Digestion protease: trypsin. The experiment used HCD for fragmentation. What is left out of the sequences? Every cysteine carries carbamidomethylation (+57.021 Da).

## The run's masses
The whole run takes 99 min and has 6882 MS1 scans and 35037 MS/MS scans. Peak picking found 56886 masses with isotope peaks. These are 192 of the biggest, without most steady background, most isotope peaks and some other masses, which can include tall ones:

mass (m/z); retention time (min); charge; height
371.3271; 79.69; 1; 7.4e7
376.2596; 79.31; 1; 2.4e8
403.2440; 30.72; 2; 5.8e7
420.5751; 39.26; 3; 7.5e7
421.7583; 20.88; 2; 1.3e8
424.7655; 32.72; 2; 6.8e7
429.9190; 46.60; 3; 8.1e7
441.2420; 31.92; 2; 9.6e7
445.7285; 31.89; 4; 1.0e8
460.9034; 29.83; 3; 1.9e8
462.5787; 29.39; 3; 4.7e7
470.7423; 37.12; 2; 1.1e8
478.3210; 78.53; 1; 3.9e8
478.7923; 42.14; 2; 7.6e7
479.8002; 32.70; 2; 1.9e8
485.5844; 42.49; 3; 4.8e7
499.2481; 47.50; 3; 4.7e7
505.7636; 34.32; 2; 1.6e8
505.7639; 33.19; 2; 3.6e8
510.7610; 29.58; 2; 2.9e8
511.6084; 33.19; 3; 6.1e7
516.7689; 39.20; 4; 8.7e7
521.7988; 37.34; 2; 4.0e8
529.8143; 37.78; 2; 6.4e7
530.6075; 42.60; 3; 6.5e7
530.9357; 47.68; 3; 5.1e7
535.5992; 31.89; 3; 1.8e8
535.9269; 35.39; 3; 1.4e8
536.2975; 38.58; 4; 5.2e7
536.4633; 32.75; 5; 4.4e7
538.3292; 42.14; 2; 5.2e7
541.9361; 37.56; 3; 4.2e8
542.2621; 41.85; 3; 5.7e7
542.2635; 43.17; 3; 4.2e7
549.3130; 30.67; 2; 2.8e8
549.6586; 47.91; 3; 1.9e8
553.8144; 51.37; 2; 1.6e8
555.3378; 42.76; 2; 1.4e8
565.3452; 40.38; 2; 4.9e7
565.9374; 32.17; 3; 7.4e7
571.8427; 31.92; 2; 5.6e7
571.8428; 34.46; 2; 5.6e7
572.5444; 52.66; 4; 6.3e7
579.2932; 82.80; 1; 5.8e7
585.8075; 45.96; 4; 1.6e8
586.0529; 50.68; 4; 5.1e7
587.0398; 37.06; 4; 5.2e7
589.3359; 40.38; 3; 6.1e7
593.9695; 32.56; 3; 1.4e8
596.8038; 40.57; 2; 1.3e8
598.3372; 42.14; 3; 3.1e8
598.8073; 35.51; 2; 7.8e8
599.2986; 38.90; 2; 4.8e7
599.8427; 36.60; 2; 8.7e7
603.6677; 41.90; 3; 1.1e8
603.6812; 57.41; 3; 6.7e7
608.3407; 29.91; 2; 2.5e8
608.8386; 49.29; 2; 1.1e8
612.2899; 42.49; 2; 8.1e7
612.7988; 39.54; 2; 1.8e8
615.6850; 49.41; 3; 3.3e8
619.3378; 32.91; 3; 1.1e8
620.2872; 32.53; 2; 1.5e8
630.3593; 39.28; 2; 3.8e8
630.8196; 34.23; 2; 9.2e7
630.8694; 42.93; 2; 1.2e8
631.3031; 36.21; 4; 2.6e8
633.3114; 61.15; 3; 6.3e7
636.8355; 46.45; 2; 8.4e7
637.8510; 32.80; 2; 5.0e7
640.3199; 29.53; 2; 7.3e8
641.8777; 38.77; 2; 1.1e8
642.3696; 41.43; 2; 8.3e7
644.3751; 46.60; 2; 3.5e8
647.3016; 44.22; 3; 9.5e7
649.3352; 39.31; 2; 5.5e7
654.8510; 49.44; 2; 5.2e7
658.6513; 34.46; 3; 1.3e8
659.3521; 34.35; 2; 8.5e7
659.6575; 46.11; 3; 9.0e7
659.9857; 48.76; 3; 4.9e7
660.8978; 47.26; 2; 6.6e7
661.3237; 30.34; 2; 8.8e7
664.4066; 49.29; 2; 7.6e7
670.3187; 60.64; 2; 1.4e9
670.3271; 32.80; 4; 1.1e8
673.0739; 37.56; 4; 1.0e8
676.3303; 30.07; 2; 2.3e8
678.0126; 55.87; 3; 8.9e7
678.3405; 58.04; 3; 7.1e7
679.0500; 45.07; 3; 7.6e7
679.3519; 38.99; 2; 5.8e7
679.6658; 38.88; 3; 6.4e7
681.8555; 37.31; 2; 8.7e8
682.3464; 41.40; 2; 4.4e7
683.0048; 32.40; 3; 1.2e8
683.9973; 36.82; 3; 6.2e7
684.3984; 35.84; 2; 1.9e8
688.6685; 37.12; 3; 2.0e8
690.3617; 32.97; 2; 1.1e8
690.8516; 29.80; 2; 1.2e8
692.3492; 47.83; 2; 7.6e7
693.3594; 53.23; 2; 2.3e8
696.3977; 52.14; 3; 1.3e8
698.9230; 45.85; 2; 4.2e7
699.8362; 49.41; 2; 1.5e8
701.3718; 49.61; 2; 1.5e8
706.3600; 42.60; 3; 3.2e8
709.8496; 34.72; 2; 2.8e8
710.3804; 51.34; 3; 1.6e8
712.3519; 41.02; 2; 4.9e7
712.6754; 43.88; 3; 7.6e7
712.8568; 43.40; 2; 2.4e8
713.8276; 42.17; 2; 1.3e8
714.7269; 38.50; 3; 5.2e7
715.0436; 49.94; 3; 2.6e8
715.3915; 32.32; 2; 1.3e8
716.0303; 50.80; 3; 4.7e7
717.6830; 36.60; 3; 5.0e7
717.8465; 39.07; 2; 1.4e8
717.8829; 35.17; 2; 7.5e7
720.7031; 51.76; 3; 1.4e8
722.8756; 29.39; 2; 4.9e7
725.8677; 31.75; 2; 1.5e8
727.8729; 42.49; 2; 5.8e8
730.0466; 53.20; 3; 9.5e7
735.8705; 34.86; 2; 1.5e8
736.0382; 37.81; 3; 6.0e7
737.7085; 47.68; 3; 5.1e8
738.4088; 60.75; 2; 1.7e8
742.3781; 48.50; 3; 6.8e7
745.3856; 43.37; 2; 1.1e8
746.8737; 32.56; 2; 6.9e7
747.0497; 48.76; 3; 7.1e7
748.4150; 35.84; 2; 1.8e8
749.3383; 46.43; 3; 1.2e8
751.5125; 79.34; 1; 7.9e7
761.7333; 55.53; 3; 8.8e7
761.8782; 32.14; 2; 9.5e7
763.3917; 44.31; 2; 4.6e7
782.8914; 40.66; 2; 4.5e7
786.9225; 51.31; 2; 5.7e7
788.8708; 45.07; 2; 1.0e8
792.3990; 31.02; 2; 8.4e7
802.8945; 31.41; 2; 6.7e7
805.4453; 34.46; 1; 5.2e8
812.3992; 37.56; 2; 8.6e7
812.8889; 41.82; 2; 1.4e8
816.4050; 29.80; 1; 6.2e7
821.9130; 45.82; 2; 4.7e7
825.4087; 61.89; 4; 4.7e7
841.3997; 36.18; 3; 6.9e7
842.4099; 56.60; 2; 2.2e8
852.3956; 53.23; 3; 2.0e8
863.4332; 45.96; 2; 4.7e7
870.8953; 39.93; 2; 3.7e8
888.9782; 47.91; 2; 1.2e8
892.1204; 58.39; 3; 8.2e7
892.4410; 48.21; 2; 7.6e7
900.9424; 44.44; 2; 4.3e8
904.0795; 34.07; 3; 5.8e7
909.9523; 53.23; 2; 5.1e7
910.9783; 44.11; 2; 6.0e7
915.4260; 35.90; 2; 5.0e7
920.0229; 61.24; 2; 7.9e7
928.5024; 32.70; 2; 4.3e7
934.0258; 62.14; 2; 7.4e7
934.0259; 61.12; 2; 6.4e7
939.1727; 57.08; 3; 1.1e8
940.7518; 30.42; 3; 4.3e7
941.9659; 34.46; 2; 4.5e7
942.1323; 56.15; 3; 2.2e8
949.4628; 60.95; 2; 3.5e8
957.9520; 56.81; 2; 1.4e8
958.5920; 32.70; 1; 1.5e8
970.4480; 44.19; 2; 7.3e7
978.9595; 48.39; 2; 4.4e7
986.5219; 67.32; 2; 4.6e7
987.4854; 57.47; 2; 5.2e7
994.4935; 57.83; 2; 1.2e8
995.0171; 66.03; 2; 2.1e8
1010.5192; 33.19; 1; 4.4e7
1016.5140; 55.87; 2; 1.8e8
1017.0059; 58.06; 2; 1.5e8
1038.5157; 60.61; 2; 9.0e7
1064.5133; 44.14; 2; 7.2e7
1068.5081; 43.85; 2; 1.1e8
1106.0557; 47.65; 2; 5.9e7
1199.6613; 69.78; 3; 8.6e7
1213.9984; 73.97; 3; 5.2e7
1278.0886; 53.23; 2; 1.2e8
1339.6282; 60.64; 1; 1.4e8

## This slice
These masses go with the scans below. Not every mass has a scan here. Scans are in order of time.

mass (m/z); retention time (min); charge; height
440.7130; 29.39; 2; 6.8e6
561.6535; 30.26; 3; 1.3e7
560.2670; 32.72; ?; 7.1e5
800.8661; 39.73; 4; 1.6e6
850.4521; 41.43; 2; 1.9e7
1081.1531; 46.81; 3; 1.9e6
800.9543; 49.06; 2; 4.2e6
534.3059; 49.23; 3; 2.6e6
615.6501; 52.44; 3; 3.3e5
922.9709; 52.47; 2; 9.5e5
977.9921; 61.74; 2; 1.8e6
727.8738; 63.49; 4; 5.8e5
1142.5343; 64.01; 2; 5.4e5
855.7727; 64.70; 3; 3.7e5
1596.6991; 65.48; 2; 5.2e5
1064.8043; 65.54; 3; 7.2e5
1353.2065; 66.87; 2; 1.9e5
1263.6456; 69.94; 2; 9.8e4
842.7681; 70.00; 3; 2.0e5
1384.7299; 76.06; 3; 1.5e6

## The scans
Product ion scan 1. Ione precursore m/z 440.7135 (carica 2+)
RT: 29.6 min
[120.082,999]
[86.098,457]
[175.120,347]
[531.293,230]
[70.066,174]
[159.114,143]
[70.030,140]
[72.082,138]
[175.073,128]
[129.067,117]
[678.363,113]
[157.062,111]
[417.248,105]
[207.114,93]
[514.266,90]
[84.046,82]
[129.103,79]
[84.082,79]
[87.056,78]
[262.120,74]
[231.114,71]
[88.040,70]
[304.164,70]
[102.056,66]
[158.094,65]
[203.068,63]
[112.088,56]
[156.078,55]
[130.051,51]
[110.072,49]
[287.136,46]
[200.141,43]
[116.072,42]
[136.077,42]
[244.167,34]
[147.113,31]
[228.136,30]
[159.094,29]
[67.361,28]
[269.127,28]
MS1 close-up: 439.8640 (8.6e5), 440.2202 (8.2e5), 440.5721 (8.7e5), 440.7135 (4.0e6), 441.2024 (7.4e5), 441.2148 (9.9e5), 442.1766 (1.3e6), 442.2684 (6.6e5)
Annotation: y1 at 175.120; y2 at 304.164; y3 at 417.248; y4 at 531.293; y5 at 678.363; b2 at 203.068; y1-NH3 at 158.094; y2-NH3 at 287.136; y4-NH3 at 514.266; a1 at 88.040; a2 at 175.073; int. NL-CO at 200.141; int. NL at 228.136; int. FN at 262.120; imm E-H2O at 84.046; imm L/I at 86.098; imm N at 87.056; imm E at 102.056; imm R-NH3 at 112.088; imm F at 120.082
Matches:
  DSFNLER (confidence 99%)

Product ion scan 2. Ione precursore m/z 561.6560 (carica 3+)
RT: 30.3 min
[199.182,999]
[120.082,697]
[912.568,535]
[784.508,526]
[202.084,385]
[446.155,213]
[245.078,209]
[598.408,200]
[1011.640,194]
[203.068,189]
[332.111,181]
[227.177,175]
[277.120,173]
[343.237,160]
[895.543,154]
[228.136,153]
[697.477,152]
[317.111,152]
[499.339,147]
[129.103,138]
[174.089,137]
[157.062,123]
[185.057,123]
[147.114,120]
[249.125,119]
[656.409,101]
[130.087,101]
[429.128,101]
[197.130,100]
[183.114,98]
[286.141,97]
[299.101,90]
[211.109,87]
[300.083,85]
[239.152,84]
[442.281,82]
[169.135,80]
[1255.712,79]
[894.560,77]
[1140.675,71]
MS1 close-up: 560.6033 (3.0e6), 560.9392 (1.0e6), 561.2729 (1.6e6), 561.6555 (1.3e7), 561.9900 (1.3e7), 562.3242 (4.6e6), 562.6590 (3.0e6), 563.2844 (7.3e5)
Annotation: y1 at 147.114; y3 at 343.237; y4 at 499.339; y5 at 598.408; y6 at 697.477; y7 at 784.508; y8 at 912.568; y9 at 1011.640; y10 at 1140.675; y11 at 1255.712; b2 at 227.177; y1-H2O at 129.103; y1-NH3 at 130.087; y8-H2O at 894.560; y8-NH3 at 895.543; a2 at 199.182; int. PV-CO at 169.135; int. NS-CO at 174.089; int. SD-H2O at 185.057; int. PV at 197.130; int. NS at 202.084; int. SD at 203.068; int. IN at 228.136; int. DE at 245.078; int. NSD-H2O at 299.101; int. NSD at 317.111; int. SDE at 332.111; int. SVVR at 442.281; int. NSDE at 446.155
Matches:
  IINSDEVQSVVRPVK (confidence 90%)

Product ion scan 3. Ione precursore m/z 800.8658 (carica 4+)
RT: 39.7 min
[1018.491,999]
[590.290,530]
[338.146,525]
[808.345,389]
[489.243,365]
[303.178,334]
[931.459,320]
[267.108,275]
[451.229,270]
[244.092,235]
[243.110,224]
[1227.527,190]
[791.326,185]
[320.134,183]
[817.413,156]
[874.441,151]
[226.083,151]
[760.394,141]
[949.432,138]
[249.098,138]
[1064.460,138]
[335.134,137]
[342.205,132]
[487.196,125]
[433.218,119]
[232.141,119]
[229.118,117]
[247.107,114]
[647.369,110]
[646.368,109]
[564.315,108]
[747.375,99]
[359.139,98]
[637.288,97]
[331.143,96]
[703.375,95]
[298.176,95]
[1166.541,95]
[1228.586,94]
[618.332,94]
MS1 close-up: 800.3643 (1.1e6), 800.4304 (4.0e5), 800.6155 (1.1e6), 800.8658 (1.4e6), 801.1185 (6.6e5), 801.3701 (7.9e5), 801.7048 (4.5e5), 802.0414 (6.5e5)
Annotation: y2 at 232.141; y3 at 303.178; y5 at 489.243; y6 at 590.290; y7 at 703.375; y8 at 760.394; y9 at 817.413; y10 at 874.441; y11 at 931.459; y12 at 1018.491; b5 at 637.288; b7 at 808.345; b7-NH3 at 791.326; int. NQ at 243.110; int. DQ at 244.092; int. PIS at 298.176; int. YGN at 335.134; int. NPM[+15.9949] at 359.139; int. PM[+15.9949]NQ at 487.196
Matches:
  KTDEYGNPM[+15.9949]NQVDQYGNPISGGGGLTGEAGR with an M+2 precursor (confidence 70%)

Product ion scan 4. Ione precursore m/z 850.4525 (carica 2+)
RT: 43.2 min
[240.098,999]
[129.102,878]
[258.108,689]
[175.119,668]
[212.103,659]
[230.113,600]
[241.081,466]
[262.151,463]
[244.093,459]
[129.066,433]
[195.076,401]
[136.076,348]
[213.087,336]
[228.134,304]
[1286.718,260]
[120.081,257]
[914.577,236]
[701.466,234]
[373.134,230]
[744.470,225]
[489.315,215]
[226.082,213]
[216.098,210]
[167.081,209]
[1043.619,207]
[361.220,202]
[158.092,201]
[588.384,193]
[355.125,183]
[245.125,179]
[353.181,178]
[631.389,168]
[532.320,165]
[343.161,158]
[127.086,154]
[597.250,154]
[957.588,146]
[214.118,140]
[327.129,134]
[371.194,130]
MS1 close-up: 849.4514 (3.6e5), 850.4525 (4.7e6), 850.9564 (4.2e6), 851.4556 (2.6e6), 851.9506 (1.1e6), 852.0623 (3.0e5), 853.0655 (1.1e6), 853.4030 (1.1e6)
Annotation: y1 at 175.119; y2 at 262.151; y3 at 361.220; y4 at 532.320; y5 at 631.389; y6 at 744.470; y8 at 957.588; b2 at 258.108; b3 at 371.194; y1-NH3 at 158.092; y2-NH3 at 245.125; b2-H2O at 240.098; b2-NH3 at 241.081; b3-H2O at 353.181; b5-NH3 at 597.250; a2 at 230.113; int. NV at 214.118; int. NE-CO at 216.098; int. NE-H2O at 226.082; int. IN at 228.134; int. NE at 244.093; int. ENV at 343.161; int. NEE-H2O at 355.125; int. NEE at 373.134
Matches:
  QEINEENVIVK[+43.0058]VSR (confidence 40%)

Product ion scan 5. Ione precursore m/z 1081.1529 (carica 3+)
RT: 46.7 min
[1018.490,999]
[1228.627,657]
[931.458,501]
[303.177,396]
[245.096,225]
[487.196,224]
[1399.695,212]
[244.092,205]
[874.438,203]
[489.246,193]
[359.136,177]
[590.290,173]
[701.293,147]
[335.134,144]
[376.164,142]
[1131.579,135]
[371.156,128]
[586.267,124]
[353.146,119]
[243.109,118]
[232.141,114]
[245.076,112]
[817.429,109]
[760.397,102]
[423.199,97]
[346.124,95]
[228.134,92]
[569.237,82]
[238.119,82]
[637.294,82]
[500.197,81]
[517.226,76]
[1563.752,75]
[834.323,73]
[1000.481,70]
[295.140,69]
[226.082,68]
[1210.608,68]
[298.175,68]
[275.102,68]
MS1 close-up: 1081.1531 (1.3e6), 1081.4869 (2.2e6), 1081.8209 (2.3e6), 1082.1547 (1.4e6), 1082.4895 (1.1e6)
Annotation: y2 at 232.141; y3 at 303.177; y5 at 489.246; y6 at 590.290; y8 at 760.397; y10 at 874.438; y11 at 931.458; y12 at 1018.490; y13 at 1131.579; y14 at 1228.627; y16 at 1399.695; b4 at 517.226; y12-H2O at 1000.481; y14-H2O at 1210.608; b3-NH3 at 371.156; b4-NH3 at 500.197; b7-NH3 at 834.323; int. QV at 228.134; int. NQ at 243.109; int. DQ at 244.092; int. DE at 245.076; int. PM[+15.9949] at 245.096; int. PIS at 298.175; int. YGN at 335.134; int. TDE at 346.124; int. NPM[+15.9949] at 359.136; int. PM[+15.9949]NQ at 487.196; int. PM[+15.9949]NQV at 586.267; int. PM[+15.9949]NQVD at 701.293
Matches:
  [+43.0058]-KTDEYGNPM[+15.9949]NQVDQYGNPISGGGGLTGEAGR (confidence 20%)
  K[+43.0058]TDEYGNPM[+15.9949]NQVDQYGNPISGGGGLTGEAGR (confidence 20%)

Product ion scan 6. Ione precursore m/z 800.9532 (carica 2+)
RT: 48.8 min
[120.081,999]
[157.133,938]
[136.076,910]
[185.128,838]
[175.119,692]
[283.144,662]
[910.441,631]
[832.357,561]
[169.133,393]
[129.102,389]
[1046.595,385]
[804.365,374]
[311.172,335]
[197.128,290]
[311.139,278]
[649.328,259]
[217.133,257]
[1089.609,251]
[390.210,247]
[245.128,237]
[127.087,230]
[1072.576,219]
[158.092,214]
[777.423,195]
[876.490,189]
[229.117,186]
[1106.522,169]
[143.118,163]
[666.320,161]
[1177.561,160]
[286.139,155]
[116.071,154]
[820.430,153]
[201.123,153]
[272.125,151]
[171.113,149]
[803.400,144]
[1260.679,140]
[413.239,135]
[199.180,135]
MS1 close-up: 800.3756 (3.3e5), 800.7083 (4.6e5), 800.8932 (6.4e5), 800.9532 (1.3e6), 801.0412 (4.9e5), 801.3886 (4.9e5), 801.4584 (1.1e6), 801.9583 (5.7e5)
Annotation: none
Matches: no confident match

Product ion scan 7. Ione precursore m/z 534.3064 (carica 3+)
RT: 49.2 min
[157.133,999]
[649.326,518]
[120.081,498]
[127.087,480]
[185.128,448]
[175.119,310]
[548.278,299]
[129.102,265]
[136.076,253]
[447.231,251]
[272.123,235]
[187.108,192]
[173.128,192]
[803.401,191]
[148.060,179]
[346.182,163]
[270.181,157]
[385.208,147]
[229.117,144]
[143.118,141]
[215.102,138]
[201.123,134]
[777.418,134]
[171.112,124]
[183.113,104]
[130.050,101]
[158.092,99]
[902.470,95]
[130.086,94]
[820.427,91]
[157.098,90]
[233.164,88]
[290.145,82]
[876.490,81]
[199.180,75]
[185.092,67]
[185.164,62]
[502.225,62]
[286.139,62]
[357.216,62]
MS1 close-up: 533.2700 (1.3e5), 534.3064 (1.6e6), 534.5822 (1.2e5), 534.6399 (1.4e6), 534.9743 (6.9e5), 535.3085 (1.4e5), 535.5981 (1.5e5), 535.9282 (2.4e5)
Annotation: y1 at 175.119; y3 at 346.182; y4 at 447.231; y5 at 548.278; y6 at 649.326; y7 at 820.427; b2 at 185.128; y1-NH3 at 158.092; y7-NH3 at 803.401; y8-NH3 at 902.470; a2 at 157.133; int. VG-CO at 129.102; int. GL-CO at 143.118; int. VG at 157.098; int. GL at 171.112; int. DV-CO at 187.108; int. LD-CO at 201.123; int. DV at 215.102; int. LD at 229.117; int. VGL at 270.181; int. DVG at 272.123; int. LDVG at 385.208
Matches:
  ALLDVGLVK[+43.0058]TTTGNR (confidence 85%)

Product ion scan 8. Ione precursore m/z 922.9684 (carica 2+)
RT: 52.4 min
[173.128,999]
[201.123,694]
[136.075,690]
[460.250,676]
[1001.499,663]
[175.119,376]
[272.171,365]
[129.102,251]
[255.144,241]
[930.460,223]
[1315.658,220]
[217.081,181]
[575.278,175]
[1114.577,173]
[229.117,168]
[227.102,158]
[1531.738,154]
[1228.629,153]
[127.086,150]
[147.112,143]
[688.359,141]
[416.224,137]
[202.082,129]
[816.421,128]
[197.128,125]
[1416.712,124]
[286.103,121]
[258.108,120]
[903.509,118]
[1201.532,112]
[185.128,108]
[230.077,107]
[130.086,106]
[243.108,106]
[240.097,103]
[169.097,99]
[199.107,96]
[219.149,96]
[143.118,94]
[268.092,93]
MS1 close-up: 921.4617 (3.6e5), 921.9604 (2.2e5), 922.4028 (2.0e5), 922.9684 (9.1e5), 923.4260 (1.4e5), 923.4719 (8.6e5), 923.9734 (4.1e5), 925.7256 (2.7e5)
Annotation: y1 at 175.119; y2 at 272.171; y4 at 460.250; y5 at 575.278; y6 at 688.359; y7 at 816.421; y8 at 930.460; y9 at 1001.499; y10 at 1114.577; y11 at 1228.629; y12 at 1315.658; y13 at 1416.712; y14 at 1531.738; b2 at 201.123; y2-NH3 at 255.144; a2 at 173.128; int. IA at 185.128; int. TP at 199.107; int. SN at 202.082; int. DT at 217.081; int. LD at 229.117; int. NQ at 243.108
Matches:
  SLLDTSNIANQLDSTPR (confidence 99%)

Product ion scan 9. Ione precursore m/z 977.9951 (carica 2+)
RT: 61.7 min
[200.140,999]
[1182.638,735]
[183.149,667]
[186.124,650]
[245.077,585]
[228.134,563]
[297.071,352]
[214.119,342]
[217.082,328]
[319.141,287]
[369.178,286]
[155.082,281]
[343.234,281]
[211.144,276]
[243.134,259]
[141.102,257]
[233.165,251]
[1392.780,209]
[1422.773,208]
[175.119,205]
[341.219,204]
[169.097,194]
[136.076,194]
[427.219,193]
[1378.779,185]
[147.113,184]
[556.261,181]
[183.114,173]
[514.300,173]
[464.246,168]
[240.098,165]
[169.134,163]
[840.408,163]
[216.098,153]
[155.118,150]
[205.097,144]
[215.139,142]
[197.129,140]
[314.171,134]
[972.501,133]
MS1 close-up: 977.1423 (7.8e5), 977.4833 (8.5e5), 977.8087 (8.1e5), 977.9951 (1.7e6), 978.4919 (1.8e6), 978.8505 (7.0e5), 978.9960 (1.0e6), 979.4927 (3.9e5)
Annotation: y1 at 147.113; y3 at 343.234; y5 at 514.300; y9 at 972.501; y11 at 1182.638; y13 at 1392.780; b2 at 245.077; a2 at 217.082; int. FGN at 319.141; int. PLTD at 427.219; int. PLTDE at 556.261
Matches:
  DEFGNPIPLTDELGNPVK (confidence 90%)

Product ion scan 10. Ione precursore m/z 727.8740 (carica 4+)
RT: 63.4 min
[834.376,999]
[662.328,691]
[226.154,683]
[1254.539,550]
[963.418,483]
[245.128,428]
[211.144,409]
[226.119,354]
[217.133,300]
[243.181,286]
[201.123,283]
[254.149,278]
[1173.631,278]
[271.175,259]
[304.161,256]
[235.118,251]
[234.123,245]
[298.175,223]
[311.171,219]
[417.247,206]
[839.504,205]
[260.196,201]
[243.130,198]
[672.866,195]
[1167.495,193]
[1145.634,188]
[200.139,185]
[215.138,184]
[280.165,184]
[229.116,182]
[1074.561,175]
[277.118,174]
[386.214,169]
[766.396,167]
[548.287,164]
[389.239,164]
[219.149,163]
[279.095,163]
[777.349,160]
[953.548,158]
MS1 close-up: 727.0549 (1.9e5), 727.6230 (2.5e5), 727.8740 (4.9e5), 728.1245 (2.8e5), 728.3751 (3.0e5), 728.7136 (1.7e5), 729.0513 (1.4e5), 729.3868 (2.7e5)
Annotation: y2 at 304.161; y3 at 417.247; y4 at 548.287; y5 at 662.328; y6 at 777.349; y7 at 834.376; y8 at 963.418; y11 at 1254.539; int. PIS-H2O at 280.165; int. PIS at 298.175
Matches:
  K[+86.0368]VGYNPDKIPFVPISGFEGDNMIER (confidence 20%)
  KVGYNPDK[+86.0368]IPFVPISGFEGDNMIER (confidence 20%)

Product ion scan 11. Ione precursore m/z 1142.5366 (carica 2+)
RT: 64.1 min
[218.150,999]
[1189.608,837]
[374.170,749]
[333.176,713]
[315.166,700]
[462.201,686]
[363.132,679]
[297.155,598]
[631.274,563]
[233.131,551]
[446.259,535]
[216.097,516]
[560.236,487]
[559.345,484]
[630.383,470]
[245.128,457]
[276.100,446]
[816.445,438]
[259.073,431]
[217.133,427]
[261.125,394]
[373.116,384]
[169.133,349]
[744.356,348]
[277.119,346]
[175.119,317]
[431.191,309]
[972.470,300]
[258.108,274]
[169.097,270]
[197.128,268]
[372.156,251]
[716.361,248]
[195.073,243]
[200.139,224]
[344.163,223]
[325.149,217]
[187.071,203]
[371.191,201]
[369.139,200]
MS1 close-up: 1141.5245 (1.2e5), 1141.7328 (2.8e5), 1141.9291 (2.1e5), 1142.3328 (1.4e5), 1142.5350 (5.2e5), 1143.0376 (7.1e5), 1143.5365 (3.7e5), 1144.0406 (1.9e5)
Annotation: y2 at 218.150; y3 at 333.176; y4 at 446.259; y5 at 559.345; y6 at 630.383; y8 at 816.445; y11 at 1189.608; b3 at 315.166; b4 at 462.201; y2-H2O at 200.139; b2-H2O at 169.097; b3-H2O at 297.155; int. GEA at 258.108; int. SQM[+15.9949] at 363.132; int. GEAL at 371.191; int. FEP at 374.170; int. PFEG at 431.191; int. PFEGE at 560.236; int. PFEGEA at 631.274
Matches:
  VSQM[+15.9949]IEDFEPFEGEALLDAK (confidence 90%)

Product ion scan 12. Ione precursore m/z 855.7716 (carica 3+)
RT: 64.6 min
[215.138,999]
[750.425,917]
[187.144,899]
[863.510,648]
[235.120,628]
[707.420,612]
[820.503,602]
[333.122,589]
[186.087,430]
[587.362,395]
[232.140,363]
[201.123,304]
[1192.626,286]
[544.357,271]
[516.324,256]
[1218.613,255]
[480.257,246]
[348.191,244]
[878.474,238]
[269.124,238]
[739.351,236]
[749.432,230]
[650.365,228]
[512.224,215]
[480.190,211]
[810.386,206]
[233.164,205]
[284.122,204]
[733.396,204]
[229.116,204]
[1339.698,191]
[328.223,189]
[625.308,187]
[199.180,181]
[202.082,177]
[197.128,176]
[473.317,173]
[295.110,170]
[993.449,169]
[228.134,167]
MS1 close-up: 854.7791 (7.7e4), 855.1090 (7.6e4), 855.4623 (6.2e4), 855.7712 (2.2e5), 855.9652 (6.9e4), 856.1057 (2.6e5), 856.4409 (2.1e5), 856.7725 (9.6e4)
Annotation: y2 at 232.140; y4 at 516.324; y5 at 587.362; y6 at 750.425; y7 at 863.510; b2 at 186.087; b3 at 333.122; b4 at 480.190; y6-NH3 at 733.396; b3-CH4SO at 269.124; int. IYA at 348.191; int. PHYN at 512.224; int. PHYNL at 625.308; int. PHYNLN at 739.351
Matches:
  NAM[+15.9949]FVPHYNLNANSIIYALK[+43.0058]GR (confidence 20%)
  NAM[+15.9949]FVPHYNLNANSILYALK[+43.0058]GR (confidence 20%)

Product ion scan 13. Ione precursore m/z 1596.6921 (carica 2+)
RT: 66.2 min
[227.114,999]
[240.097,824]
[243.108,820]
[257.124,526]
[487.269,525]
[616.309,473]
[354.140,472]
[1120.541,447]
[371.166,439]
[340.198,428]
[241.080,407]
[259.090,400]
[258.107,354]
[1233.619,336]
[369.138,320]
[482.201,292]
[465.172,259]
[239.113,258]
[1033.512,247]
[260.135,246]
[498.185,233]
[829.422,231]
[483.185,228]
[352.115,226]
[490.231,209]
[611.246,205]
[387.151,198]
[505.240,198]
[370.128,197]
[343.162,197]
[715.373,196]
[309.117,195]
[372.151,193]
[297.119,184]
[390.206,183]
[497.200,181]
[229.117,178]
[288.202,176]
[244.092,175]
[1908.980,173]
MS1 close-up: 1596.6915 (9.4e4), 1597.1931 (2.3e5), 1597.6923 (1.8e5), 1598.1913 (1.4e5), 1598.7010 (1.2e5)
Annotation: y2 at 227.114; y3 at 340.198; y4 at 487.269; y5 at 616.309; y6 at 715.373; y7 at 829.422; y9 at 1033.512; y10 at 1120.541; y11 at 1233.619; b3 at 243.108; b4 at 371.166; b4-NH3 at 354.140; b5-NH3 at 482.201; b6-NH3 at 611.246; int. VE at 229.117; int. QE-H2O at 240.097; int. EE-H2O at 241.080; int. NE at 244.092; int. QQ at 257.124; int. QE at 258.107; int. EE at 259.090; int. NVE at 343.162; int. QEE-H2O at 369.138; int. EQN at 372.151; int. QEE at 387.151; int. FNVE at 490.231
Matches:
  GGQQQEEESEEQNEGNSVLSGFNVEFLAH (confidence 90%)

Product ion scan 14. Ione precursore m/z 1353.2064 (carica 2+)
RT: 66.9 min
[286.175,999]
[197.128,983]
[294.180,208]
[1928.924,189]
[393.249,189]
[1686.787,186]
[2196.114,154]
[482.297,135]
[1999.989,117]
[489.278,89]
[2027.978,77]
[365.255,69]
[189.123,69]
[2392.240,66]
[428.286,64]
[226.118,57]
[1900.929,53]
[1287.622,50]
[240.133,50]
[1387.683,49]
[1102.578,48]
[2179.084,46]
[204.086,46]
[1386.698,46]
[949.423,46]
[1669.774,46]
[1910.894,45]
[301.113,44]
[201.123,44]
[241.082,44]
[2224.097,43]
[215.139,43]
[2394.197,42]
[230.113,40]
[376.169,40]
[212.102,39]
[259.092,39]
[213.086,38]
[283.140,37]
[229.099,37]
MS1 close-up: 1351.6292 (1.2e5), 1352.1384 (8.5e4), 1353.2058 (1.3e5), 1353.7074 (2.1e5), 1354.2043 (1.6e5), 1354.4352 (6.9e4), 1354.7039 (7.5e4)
Annotation: y2 at 189.123; y3 at 286.175; y5 at 482.297; b2 at 259.092; b7 at 949.423; b11 at 1287.622; b12 at 1386.698; b15 at 1686.787; b17 at 1928.924; b18 at 2027.978; b20 at 2224.097; b2-H2O at 241.082; b15-NH3 at 1669.774; b17-H2O at 1910.894; a17 at 1900.929; a18 at 1999.989; a20 at 2196.114; int. VP at 197.128; int. PAA at 240.133; int. PVP at 294.180; int. AND at 301.113; int. VPVP at 393.249
Matches:
  EEEEYIRPAAVVANDIEVPVPVPVA (confidence 90%)

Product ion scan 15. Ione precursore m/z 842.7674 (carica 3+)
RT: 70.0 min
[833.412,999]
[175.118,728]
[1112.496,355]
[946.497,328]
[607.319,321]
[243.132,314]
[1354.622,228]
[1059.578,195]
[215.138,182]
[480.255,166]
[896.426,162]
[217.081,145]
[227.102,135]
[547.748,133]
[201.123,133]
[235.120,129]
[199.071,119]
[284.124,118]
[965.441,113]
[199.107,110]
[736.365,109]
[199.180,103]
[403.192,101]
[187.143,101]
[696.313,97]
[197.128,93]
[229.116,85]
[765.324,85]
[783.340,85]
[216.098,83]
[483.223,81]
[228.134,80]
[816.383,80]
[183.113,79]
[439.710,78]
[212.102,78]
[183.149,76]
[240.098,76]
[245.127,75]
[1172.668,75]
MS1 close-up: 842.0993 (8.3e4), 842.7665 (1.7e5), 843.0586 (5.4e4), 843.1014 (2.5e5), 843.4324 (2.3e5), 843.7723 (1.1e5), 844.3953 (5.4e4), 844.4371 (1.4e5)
Annotation: y1 at 175.118; y5 at 607.319; y6 at 736.365; y7 at 833.412; y8 at 946.497; y9 at 1059.578; y10 at 1172.668; b2 at 235.120; b6 at 696.313; b7 at 783.340; b8 at 896.426; b10 at 1112.496; b12 at 1354.622; y7-NH3 at 816.383; b7-H2O at 765.324; b8-H2O++ at 439.710; b9-H2O at 965.441; b9-H2O++ at 483.223; b10-H2O++ at 547.748; int. SL-H2O at 183.113; int. SE-H2O at 199.071; int. PE-CO at 199.107; int. SL at 201.123; int. EL-CO at 215.138; int. SE at 217.081; int. PE at 227.102; int. LD at 229.116; int. EL at 243.132; int. PEG at 284.124
Matches:
  HPPSNYSLSELELLLPEGFLDR (confidence 99%)

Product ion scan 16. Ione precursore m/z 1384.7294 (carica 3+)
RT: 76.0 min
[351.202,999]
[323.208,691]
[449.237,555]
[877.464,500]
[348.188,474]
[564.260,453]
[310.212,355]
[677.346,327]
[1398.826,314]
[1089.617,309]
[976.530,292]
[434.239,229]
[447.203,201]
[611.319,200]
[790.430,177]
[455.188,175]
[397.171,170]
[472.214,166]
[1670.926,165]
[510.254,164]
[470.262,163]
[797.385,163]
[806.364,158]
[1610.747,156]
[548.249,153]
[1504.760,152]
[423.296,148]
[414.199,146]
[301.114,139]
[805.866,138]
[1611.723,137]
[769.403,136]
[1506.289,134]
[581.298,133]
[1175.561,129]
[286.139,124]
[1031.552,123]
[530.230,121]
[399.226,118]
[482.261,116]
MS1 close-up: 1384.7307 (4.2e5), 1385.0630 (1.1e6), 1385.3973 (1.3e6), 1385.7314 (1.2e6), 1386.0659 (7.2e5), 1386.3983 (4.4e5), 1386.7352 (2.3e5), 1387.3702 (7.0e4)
Annotation: y3 at 348.188; y4 at 449.237; y5 at 564.260; y6 at 677.346; y7 at 790.430; y8 at 877.464; y9 at 976.530; y10 at 1089.617; y13 at 1398.826; y16 at 1670.926; y27++ at 1504.760; b3 at 434.239; b9 at 1031.552; int. GDL at 286.139; int. QGD at 301.114; int. PLV at 310.212; int. PPGV at 351.202; int. GDLI at 399.226; int. QGDL at 414.199; int. PLVI at 423.296; int. PYW at 447.203; int. K[+43.0058]QGD at 472.214; int. PYWT at 548.249; int. PPGVPY at 611.319
Matches:
  YVK[+43.0058]QGDLIAIPPGVPYWTYNYGNTPLVIVSLLDTSNK (confidence 40%)

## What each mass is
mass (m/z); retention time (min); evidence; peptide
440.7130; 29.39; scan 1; DSFNLER
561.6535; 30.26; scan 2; IINSDEVQSVVRPVK
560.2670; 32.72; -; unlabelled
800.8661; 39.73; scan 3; KTDEYGNPM[+15.9949]NQVDQYGNPISGGGGLTGEAGR with an M+2 precursor (uncertain)
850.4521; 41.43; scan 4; QEINEENVIVK[+43.0058]VSR (only a guess)
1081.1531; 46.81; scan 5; [+43.0058]-KTDEYGNPM[+15.9949]NQVDQYGNPISGGGGLTGEAGR (only a guess)
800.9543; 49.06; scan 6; unlabelled
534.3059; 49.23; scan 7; ALLDVGLVK[+43.0058]TTTGNR
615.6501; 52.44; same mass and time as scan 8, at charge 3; SLLDTSNIANQLDSTPR
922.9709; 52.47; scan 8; SLLDTSNIANQLDSTPR
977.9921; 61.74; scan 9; DEFGNPIPLTDELGNPVK
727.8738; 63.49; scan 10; K[+86.0368]VGYNPDKIPFVPISGFEGDNMIER (only a guess)
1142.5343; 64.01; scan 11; VSQM[+15.9949]IEDFEPFEGEALLDAK
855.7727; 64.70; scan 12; NAM[+15.9949]FVPHYNLNANSIIYALK[+43.0058]GR (only a guess)
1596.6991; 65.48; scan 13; GGQQQEEESEEQNEGNSVLSGFNVEFLAH
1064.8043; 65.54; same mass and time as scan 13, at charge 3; GGQQQEEESEEQNEGNSVLSGFNVEFLAH
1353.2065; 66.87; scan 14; EEEEYIRPAAVVANDIEVPVPVPVA
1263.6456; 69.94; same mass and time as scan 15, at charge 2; HPPSNYSLSELELLLPEGFLDR
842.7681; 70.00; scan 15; HPPSNYSLSELELLLPEGFLDR
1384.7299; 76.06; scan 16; YVK[+43.0058]QGDLIAIPPGVPYWTYNYGNTPLVIVSLLDTSNK (only a guess)